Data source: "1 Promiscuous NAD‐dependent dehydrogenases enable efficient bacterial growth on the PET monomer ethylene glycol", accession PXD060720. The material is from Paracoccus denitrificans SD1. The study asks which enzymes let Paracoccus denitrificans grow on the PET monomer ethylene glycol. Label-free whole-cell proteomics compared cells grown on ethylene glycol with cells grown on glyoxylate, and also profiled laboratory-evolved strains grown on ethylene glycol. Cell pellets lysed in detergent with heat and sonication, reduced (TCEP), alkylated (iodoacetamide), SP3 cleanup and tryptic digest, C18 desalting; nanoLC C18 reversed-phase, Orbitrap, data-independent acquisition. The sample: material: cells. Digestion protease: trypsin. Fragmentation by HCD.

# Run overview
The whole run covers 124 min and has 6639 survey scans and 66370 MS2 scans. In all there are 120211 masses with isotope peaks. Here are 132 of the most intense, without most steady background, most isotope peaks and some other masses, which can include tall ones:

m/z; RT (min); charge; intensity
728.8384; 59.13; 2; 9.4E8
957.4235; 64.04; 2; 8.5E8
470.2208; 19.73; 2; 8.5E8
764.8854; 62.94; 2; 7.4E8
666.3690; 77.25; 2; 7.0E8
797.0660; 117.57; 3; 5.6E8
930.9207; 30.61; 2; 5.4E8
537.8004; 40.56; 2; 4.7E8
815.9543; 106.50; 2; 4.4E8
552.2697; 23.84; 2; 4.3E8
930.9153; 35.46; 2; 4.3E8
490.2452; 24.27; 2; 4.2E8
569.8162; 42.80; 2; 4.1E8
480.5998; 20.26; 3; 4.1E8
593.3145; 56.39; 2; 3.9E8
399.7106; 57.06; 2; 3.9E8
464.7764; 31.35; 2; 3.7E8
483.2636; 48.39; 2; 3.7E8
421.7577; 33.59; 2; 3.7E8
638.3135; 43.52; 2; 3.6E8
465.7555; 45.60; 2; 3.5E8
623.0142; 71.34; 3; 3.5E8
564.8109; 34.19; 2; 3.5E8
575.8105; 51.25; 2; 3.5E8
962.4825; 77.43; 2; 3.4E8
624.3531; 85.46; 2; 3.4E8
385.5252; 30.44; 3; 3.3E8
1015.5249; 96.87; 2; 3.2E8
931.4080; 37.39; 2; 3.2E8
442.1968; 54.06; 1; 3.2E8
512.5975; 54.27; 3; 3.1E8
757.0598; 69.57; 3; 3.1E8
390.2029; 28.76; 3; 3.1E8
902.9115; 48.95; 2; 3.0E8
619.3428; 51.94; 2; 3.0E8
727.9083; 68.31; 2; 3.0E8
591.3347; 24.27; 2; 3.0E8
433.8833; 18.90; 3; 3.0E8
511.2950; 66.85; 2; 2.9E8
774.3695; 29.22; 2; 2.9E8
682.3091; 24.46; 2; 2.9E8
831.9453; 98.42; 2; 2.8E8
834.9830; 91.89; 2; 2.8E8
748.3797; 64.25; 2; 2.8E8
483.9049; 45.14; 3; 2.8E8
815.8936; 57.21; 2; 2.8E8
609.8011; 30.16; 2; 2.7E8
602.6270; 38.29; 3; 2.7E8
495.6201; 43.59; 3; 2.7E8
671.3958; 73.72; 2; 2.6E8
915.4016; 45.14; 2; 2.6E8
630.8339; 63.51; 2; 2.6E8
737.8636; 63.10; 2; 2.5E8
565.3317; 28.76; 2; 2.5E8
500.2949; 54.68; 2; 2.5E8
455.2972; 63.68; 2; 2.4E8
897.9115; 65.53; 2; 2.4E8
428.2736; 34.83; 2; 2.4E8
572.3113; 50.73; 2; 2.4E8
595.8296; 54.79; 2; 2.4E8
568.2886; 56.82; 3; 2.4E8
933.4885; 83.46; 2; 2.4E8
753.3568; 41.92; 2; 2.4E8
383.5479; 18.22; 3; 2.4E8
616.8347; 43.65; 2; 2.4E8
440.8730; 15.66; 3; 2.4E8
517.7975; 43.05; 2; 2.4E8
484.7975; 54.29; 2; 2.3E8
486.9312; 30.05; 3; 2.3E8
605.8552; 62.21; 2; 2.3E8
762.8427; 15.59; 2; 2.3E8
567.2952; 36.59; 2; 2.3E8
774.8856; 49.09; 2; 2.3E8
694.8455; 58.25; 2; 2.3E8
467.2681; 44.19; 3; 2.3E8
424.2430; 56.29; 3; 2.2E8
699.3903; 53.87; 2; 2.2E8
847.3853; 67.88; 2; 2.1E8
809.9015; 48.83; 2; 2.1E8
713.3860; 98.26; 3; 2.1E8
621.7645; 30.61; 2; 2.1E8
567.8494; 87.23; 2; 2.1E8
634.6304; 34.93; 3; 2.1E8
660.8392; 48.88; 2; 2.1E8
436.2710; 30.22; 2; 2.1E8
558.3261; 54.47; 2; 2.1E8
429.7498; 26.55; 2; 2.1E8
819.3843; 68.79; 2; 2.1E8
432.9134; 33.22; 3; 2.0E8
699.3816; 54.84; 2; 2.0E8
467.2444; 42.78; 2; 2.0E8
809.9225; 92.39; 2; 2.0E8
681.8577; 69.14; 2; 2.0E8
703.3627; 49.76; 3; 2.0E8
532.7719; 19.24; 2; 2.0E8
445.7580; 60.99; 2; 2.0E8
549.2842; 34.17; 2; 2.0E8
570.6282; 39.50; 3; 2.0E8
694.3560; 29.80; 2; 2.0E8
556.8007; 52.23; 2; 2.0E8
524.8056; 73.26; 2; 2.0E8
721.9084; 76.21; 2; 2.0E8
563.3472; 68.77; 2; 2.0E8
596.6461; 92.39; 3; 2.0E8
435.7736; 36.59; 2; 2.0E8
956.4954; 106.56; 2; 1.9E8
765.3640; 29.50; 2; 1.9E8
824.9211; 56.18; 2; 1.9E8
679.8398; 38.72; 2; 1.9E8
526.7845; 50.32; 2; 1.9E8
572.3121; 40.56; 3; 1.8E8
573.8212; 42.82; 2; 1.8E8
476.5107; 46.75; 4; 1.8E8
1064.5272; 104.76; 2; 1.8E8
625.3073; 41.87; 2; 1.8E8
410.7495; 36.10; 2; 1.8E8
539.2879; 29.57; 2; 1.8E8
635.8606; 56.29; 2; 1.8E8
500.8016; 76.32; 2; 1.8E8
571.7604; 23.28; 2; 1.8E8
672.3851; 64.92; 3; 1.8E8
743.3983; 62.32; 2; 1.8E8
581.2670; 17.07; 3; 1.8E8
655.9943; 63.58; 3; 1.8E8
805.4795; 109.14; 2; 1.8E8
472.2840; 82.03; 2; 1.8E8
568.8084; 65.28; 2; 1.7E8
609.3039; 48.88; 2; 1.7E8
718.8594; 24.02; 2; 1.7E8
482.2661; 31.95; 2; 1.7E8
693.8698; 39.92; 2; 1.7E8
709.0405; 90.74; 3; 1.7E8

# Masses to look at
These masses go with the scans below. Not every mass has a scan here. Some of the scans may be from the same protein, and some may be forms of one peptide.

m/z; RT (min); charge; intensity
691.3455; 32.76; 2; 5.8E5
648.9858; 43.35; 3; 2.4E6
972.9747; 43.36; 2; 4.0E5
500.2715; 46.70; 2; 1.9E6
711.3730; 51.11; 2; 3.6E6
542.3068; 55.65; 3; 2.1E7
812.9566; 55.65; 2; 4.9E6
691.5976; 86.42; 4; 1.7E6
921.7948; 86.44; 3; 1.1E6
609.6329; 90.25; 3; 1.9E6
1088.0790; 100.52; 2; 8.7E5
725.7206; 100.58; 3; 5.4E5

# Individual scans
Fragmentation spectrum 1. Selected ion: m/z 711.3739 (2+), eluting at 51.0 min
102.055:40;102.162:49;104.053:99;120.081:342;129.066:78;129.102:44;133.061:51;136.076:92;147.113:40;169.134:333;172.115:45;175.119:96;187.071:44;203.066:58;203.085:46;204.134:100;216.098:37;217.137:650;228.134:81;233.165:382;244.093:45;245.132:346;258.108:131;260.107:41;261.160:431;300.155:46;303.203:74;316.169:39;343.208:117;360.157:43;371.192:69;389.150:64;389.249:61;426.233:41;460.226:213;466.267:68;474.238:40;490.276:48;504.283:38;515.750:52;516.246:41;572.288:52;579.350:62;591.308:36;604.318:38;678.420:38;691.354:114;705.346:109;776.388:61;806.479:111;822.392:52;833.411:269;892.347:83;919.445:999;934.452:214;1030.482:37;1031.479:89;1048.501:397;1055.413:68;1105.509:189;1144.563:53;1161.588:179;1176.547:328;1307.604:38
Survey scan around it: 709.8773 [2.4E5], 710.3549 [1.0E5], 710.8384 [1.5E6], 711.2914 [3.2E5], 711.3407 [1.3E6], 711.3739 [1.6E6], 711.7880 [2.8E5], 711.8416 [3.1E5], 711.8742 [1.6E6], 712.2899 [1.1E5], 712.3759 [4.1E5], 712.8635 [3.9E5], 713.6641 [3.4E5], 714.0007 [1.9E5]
Peak identities: y_1 (175.119), y_3 (389.249), y_4 (504.283), y_5 (591.308), y_6 (705.346), y_7 (776.388), y_8 (833.411), y_9 (934.452), y_10 (1048.501), y_11 (1161.588), b_2 (261.160), y_10-18 (1030.482), y_10-17 (1031.479), y_10-18^2 (515.750), y_10-17^2 (516.246), y_11-17 (1144.563), y_11-18^2 (572.288), a_2 (233.165), immonium F (120.081)
Peptide matches:
1. LFINTGANSDTLR, confident
Source protein: Amino acid/amide ABC transporter substrate-binding protein, HAAT family (Pden_3574, A1B7Z8)

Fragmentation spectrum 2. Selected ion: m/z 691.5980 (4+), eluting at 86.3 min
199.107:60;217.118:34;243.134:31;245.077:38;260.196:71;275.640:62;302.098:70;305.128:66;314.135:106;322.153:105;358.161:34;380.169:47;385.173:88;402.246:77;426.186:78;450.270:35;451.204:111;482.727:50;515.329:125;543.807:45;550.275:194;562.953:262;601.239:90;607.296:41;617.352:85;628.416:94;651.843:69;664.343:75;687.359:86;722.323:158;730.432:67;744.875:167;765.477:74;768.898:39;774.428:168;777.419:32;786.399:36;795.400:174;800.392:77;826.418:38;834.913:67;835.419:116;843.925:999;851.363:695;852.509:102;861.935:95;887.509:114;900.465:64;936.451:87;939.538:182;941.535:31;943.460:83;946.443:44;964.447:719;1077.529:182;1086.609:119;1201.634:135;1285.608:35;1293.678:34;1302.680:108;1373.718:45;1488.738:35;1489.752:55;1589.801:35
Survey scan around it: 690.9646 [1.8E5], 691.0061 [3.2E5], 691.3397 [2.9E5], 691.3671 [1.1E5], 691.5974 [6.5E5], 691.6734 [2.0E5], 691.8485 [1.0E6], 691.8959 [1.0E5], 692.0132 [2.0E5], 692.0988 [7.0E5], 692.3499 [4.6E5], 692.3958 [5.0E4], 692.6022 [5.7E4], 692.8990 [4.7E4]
Peak identities: y_3 (402.246), y_4 (515.329), y_5 (628.416), y_6 (765.477), y_7 (852.509), y_8 (939.538), y_9 (1086.609), y_9^2 (543.807), y_10 (1201.634), y_11 (1302.680), y_11^2 (651.843), y_12 (1373.718), y_12^2 (687.359), y_13 (1488.738), y_13^2 (744.875), y_14 (1589.801), y_14^2 (795.400), y_15^2 (843.925), y_15^3 (562.953), y_16^2 (900.465), b_4 (380.169), b_5 (451.204), b_6 (550.275), b_6^2 (275.640), b_7 (607.296), b_8 (722.323), b_9 (851.363), b_9^2 (426.186), b_10 (964.447), b_10^2 (482.727), b_11 (1077.529), y_14-18^2 (786.399), y_15-18^2 (834.913), y_15-17^2 (835.419), b_10-18 (946.443), a_10 (936.451), internal PT (199.107), internal EL (243.134), internal DE (245.077), internal GDE (302.098), internal PTD (314.135), internal DEL (358.161), internal PTDA (385.173), y_13 iso1 (1489.752)
Peptide matches:
1. HGGQAVGDELIPTDATDFSSHLLNIR, confident
Source protein: Amino acid/amide ABC transporter substrate-binding protein, HAAT family (Pden_3574, A1B7Z8)

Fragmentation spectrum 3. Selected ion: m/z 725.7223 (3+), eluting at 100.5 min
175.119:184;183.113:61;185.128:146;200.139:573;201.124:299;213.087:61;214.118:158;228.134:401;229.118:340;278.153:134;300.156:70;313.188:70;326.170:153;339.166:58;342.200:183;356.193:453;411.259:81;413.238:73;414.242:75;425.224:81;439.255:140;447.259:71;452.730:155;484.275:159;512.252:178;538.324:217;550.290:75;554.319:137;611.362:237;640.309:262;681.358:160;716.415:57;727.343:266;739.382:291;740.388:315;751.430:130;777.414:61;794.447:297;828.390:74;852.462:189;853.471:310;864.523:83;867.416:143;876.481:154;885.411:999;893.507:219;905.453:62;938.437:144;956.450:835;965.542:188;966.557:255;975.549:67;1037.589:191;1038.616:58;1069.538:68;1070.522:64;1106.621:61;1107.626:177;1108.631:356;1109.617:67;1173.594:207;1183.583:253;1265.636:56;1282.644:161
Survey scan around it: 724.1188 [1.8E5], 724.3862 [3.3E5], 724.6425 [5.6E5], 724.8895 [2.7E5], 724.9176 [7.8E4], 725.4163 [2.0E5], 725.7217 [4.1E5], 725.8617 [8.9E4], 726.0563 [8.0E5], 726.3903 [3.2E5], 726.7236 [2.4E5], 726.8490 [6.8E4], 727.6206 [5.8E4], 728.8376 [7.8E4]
Peak identities: y_2 (278.153), y_3 (425.224), y_4 (512.252), y_6 (640.309), y_7 (727.343), y_8 (828.390), y_9 (885.411), y_10 (956.450), y_11 (1069.538), y_12 (1183.583), y_13 (1282.644), b_2 (228.134), b_3 (356.193), b_6 (681.358), b_7 (794.447), b_8 (893.507), b_10 (1106.621), y_10-18 (938.437), y_15-17^2 (739.382), b_3-17 (339.166), b_7-17 (777.414), b_8-17 (876.481), b_9-17 (975.549), a_2 (200.139), internal LA (185.128), internal DL-28 (201.124), internal PD (213.087), internal VN (214.118), internal DL (229.118), internal VVN (313.188), internal PDL (326.170), internal DLI (342.200), internal PDLI (439.255), internal PDLIV (538.324)
Peptide matches:
1. NLQPDLIVVNLAGTSGASFMK, confident
Source protein: Amino acid/amide ABC transporter substrate-binding protein, HAAT family (Pden_3574, A1B7Z8)

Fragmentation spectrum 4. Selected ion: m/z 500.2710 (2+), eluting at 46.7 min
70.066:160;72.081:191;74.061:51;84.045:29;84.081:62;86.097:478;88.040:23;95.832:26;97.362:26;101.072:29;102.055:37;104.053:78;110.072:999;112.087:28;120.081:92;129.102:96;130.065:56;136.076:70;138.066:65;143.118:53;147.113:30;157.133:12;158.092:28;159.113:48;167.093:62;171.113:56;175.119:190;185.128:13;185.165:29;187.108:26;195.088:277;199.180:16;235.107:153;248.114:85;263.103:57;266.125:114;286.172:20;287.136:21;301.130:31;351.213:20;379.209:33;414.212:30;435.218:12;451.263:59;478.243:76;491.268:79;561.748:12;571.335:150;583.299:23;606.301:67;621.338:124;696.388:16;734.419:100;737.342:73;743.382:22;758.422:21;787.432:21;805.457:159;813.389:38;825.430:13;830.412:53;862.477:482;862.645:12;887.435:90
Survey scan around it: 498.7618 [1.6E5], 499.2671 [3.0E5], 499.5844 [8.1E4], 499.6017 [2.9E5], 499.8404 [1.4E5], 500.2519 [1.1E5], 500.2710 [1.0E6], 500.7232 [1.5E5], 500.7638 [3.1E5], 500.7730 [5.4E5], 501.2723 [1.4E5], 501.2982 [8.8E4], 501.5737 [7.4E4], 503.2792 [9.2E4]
Peak identities: y_1 (175.119), y_5 (621.338), y_6 (734.419), y_7 (805.457), y_8 (862.477), b_2 (195.088), b_3 (266.125), b_4 (379.209), b_6 (583.299), b_7 (696.388), b_8 (825.430), y_1-17 (158.092), y_2-17 (287.136), b_3-18 (248.114), a_2 (167.093), a_4 (351.213), p-18^2 (491.268), internal LG-28 (143.118), internal AL-28 (157.133), internal LG (171.113), internal AL (185.128), immonium E-18 (84.045), immonium L/I (86.097), immonium E (102.055), immonium H (110.072), immonium R-17 (112.087), immonium F (120.081)
Peptide matches:
1. HGALGFLER, confident
Source protein: Amino acid/amide ABC transporter substrate-binding protein, HAAT family (Pden_3574, A1B7Z8)

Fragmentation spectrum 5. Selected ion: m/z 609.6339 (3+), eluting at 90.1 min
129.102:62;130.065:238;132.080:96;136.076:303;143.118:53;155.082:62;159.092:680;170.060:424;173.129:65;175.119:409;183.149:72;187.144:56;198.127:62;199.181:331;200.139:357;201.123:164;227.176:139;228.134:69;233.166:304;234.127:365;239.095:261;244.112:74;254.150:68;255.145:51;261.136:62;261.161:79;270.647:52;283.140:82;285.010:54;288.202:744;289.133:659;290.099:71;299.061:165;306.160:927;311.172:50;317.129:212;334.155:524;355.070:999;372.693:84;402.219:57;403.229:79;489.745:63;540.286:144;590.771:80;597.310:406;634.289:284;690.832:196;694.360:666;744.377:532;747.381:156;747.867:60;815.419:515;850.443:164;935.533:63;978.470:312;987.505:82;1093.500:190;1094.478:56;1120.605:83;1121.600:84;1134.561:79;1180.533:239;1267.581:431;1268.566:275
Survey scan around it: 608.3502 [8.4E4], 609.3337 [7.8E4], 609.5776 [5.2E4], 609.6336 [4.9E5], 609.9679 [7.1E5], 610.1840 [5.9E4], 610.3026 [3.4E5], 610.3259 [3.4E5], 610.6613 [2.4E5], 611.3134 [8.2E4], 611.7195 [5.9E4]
Peak identities: y_1 (175.119), y_2 (288.202), y_3 (403.229), y_4 (540.286), y_4^2 (270.647), y_5 (597.310), y_6 (744.377), y_6^2 (372.693), y_7 (815.419), y_8 (978.470), y_8^2 (489.745), y_9 (1093.500), y_10 (1180.533), y_10^2 (590.771), y_11 (1267.581), y_11^2 (634.289), y_12^2 (690.832), y_13^2 (747.381), b_2 (334.155), a_2 (306.160), internal LS-28 (173.129), internal IL-28 (199.181), internal LS (201.123), internal IL (227.176), internal FI-28 (233.166), internal FI (261.161), internal SSD (290.099), immonium Y (136.076), immonium W (159.092)
Peptide matches:
1. WFILSSDYAFGHDLR, confident
Source protein: Amino acid/amide ABC transporter substrate-binding protein, HAAT family (Pden_3574, A1B7Z8)

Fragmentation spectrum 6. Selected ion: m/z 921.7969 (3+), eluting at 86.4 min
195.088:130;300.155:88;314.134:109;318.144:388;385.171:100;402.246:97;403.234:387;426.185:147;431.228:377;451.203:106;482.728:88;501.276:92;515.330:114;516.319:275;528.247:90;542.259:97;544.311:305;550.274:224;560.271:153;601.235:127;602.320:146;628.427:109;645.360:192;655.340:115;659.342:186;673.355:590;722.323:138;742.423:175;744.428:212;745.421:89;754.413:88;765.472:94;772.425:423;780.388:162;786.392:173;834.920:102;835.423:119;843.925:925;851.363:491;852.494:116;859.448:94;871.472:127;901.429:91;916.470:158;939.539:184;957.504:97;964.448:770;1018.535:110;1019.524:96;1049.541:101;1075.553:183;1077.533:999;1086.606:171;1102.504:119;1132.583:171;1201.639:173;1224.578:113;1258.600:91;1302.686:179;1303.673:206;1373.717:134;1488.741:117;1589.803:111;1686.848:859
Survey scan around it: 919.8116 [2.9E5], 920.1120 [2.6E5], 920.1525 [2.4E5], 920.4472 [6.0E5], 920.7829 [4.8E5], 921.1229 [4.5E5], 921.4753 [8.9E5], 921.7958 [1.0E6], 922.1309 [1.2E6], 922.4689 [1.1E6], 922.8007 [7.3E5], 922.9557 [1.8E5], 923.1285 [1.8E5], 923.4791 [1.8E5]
The same neutral mass as scan 2, in a different charge state and at about the same time. Recurring here: scan 2's y_8, y_9, y_10, y_11, y_12, y_13, y_14 and y_15^2.
Peak identities: y_3 (402.246), y_4 (515.330), y_6 (765.472), y_8 (939.539), y_9 (1086.606), y_10 (1201.639), y_11 (1302.686), y_12 (1373.717), y_13 (1488.741), y_14 (1589.803), y_15 (1686.848), y_15^2 (843.925), b_2 (195.088), b_5 (451.203), b_6 (550.274), b_8 (722.323), b_9 (851.363), b_9^2 (426.185), b_10 (964.448), b_10^2 (482.728), b_11 (1077.533), y_14-18^2 (786.392), y_15-18^2 (834.920), b_13-17 (1258.600), a_11 (1049.541), internal PTD (314.134), internal PTDA (385.171), y_15-18^2 iso1 (835.423)
Peptide matches:
1. HGGQAVGDELIPTDATDFSSHLLNIR, confident
Source protein: Amino acid/amide ABC transporter substrate-binding protein, HAAT family (Pden_3574, A1B7Z8)

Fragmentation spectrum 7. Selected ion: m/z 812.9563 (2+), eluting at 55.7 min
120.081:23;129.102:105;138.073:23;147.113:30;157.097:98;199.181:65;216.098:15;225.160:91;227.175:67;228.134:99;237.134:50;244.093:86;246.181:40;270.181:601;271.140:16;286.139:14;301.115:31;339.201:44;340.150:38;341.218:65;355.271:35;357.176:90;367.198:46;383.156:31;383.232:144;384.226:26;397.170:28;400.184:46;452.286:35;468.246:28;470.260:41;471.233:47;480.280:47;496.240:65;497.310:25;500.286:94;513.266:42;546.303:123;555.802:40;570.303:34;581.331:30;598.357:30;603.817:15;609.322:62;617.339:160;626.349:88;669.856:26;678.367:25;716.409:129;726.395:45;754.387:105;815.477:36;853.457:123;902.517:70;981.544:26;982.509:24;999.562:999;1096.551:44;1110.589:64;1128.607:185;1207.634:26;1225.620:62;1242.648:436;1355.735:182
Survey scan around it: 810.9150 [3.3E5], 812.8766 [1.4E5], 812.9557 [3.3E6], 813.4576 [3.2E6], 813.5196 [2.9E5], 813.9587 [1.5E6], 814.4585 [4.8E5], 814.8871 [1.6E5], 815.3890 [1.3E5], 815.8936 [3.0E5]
Peak identities: y_1 (147.113), y_2 (246.181), y_4 (546.303), y_5 (617.339), y_6 (716.409), y_7 (815.477), y_8 (902.517), y_9 (999.562), y_9^2 (500.286), y_10 (1128.607), y_12 (1355.735), y_12^2 (678.367), b_2 (157.097), b_3 (270.181), b_5 (497.310), b_6 (626.349), y_9-18 (981.544), y_10-18 (1110.589), y_10-18^2 (555.802), y_11-17 (1225.620), y_12-17^2 (669.856), y_13-17^2 (726.395), b_5-17 (480.280), b_6-17 (609.322), a_2 (129.102), a_6 (598.357), internal IL-28 (199.181), internal NE-28 (216.098), internal IL (227.175), internal LN (228.134), internal HV (237.134), internal NE (244.093), internal ILN (341.218), internal LNE (357.176), internal PSVV (383.232), internal ILNE (470.260), internal VAYH (471.233)
Peptide matches:
1. GVILNEPSVVAYHVK, confident
Source protein: Cell shape-determining protein MreB (mreB, A1B9A4)

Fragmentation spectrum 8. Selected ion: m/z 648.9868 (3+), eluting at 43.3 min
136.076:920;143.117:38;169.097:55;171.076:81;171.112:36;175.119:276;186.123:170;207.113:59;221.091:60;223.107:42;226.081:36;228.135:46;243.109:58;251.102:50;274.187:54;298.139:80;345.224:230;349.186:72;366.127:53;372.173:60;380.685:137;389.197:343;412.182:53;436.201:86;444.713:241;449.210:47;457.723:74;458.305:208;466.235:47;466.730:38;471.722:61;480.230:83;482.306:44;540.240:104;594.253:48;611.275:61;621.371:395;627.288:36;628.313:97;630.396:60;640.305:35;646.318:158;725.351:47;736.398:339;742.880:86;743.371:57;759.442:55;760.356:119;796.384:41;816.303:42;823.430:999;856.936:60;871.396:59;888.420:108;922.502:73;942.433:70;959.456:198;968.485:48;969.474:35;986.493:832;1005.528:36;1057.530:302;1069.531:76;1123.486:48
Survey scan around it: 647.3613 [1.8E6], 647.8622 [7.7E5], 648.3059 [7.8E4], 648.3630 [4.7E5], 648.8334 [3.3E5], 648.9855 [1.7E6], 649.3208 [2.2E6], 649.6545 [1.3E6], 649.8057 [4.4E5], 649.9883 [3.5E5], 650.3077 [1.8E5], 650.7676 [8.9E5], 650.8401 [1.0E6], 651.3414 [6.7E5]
Peak identities: y_1 (175.119), y_2 (274.187), y_3 (345.224), y_4 (458.305), y_5 (621.371), y_6 (736.398), y_7 (823.430), y_8 (986.493), y_9 (1057.530), b_2 (221.091), b_3 (349.186), b_6 (646.318), b_7 (760.356), b_7^2 (380.685), b_8 (888.420), b_8^2 (444.713), b_9 (959.456), b_9^2 (480.230), y_8-18 (968.485), y_8-17 (969.474), b_6-18 (628.313), b_7-17^2 (372.173), b_8-17 (871.396), b_8-17^2 (436.201), b_9-17 (942.433), b_9-17^2 (471.722), internal AV-28 (143.117), internal PA (169.097), internal AV (171.112), internal GK (186.123), internal YS-28 (223.107), internal NQ (243.109), internal YS (251.102), internal PAE (298.139), internal YSD (366.127), internal PAEN (412.182), internal PAENQ (540.240), internal PAENQA (611.275), immonium Y (136.076)
Peptide matches:
1. YGKPAENQAYSDYIAVR, confident
Source protein: Amino acid/amide ABC transporter substrate-binding protein, HAAT family (Pden_3574, A1B7Z8)

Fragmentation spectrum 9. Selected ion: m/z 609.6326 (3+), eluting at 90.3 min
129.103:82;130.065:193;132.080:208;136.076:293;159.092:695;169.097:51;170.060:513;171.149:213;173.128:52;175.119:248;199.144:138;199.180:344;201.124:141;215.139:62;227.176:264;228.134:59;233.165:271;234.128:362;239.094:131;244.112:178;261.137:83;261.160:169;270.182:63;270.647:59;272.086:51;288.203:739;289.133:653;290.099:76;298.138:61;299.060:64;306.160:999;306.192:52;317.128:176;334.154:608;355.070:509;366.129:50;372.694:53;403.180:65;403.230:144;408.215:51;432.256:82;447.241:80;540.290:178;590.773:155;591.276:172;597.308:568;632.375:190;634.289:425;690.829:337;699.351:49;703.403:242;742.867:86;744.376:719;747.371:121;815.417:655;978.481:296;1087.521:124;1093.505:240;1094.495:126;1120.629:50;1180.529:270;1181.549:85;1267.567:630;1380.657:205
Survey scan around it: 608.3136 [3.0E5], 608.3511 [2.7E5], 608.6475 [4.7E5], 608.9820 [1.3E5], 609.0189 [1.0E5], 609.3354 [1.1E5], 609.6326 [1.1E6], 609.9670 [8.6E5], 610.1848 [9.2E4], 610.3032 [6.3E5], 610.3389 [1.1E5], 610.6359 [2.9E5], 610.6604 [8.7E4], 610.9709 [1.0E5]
The same precursor as scan 5 and at about the same time. The peaks in common include that scan's y_8, y_9, y_10, y_10^2, y_11, y_11^2, y_12^2 and y_13^2.
Peak identities: y_1 (175.119), y_2 (288.203), y_3 (403.230), y_4 (540.290), y_4^2 (270.647), y_5 (597.308), y_6 (744.376), y_6^2 (372.694), y_7 (815.417), y_7^2 (408.215), y_8 (978.481), y_9 (1093.505), y_10 (1180.529), y_10^2 (590.773), y_11 (1267.567), y_11^2 (634.289), y_12 (1380.657), y_12^2 (690.829), y_13^2 (747.371), b_2 (334.154), b_3 (447.241), a_2 (306.160), internal LS-28 (173.128), internal IL-28 (199.180), internal LS (201.124), internal IL (227.176), internal FI-28 (233.165), internal FI (261.160), internal SSD-18 (272.086), internal SSD (290.099), internal SDY (366.129), internal LSSD (403.180), immonium Y (136.076), immonium W (159.092), y_10^2 iso1 (591.276)
Peptide matches:
1. WFILSSDYAFGHDLR, confident
Source protein: Amino acid/amide ABC transporter substrate-binding protein, HAAT family (Pden_3574, A1B7Z8)

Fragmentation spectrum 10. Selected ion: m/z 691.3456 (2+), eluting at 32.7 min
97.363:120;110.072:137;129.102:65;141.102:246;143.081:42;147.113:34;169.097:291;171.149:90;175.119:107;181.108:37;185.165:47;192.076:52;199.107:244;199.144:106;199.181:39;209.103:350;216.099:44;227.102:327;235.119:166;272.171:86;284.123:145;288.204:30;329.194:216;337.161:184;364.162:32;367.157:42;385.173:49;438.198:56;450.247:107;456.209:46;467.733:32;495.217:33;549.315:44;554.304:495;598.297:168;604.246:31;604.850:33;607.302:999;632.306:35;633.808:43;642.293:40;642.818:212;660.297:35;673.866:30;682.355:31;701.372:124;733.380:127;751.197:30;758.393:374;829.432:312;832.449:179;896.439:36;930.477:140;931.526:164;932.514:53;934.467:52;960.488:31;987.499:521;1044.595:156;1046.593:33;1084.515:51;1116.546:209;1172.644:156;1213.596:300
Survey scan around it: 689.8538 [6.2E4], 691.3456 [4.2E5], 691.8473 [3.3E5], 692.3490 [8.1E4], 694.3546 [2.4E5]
Peak identities: none
Peptide matches: no peptide assigned

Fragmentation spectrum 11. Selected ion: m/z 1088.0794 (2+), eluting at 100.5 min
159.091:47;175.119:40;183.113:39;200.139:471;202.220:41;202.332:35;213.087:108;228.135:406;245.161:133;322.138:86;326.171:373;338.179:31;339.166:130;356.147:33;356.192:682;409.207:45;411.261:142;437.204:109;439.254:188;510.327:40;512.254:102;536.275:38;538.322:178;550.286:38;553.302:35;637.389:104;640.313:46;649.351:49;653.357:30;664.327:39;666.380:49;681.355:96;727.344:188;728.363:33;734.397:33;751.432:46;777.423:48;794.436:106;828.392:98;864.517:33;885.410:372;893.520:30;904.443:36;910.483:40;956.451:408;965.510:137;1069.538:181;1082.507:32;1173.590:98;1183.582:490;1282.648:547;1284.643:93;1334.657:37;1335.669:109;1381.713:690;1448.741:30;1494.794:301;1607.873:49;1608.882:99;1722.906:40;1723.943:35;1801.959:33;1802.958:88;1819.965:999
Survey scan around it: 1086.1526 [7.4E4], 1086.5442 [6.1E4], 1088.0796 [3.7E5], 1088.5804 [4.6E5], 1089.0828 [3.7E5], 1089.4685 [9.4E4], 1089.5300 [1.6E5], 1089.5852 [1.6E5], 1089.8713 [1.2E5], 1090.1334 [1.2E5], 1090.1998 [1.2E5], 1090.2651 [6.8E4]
Same neutral mass as scan 3, in a different charge state and at about the same time. Recurring here: that scan's y_6, y_7, y_8, y_9, y_10, y_11, y_12 and y_13.
Peak identities: y_4 (512.254), y_6 (640.313), y_7 (727.344), y_8 (828.392), y_9 (885.410), y_10 (956.451), y_11 (1069.538), y_12 (1183.582), y_13 (1282.648), y_14 (1381.713), y_15 (1494.794), y_16 (1607.873), y_17 (1722.906), y_18 (1819.965), y_18^2 (910.483), b_2 (228.135), b_3 (356.192), b_6 (681.355), b_7 (794.436), b_8 (893.520), y_18-18 (1801.959), y_18-17 (1802.958), y_19-18^2 (965.510), b_3-18 (338.179), b_3-17 (339.166), b_6-17 (664.327), b_7-17 (777.423), a_2 (200.139), a_6 (653.357), internal PD (213.087), internal PDL (326.171), internal PDLI (439.254), internal PDLIV (538.322), internal PDLIVV (637.389)
Peptide matches:
1. NLQPDLIVVNLAGTSGASFMK, confident
Source protein: Amino acid/amide ABC transporter substrate-binding protein, HAAT family (Pden_3574, A1B7Z8)

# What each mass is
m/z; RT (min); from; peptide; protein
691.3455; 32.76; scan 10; unknown; -
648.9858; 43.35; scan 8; YGKPAENQAYSDYIAVR; Amino acid/amide ABC transporter substrate-binding protein, HAAT family (A1B7Z8)
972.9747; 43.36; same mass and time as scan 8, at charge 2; YGKPAENQAYSDYIAVR; Amino acid/amide ABC transporter substrate-binding protein, HAAT family (A1B7Z8)
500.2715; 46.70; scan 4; HGALGFLER; Amino acid/amide ABC transporter substrate-binding protein, HAAT family (A1B7Z8)
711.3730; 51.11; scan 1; LFINTGANSDTLR; Amino acid/amide ABC transporter substrate-binding protein, HAAT family (A1B7Z8)
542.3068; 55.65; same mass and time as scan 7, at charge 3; GVILNEPSVVAYHVK; mreB
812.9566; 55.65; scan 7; GVILNEPSVVAYHVK; mreB
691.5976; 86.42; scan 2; HGGQAVGDELIPTDATDFSSHLLNIR; Amino acid/amide ABC transporter substrate-binding protein, HAAT family (A1B7Z8)
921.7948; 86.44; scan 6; HGGQAVGDELIPTDATDFSSHLLNIR; Amino acid/amide ABC transporter substrate-binding protein, HAAT family (A1B7Z8)
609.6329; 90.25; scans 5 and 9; WFILSSDYAFGHDLR; Amino acid/amide ABC transporter substrate-binding protein, HAAT family (A1B7Z8)
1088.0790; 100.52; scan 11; NLQPDLIVVNLAGTSGASFMK; Amino acid/amide ABC transporter substrate-binding protein, HAAT family (A1B7Z8)
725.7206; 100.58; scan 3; NLQPDLIVVNLAGTSGASFMK; Amino acid/amide ABC transporter substrate-binding protein, HAAT family (A1B7Z8)

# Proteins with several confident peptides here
- Scans 1, 2, 3, 4, 5, 6, 8, 9 and 11: 6 peptides of Amino acid/amide ABC transporter substrate-binding protein, HAAT family (Pden_3574, A1B7Z8). These scans cover residues 127-139, 176-246 and 303-319 of its 413 residues.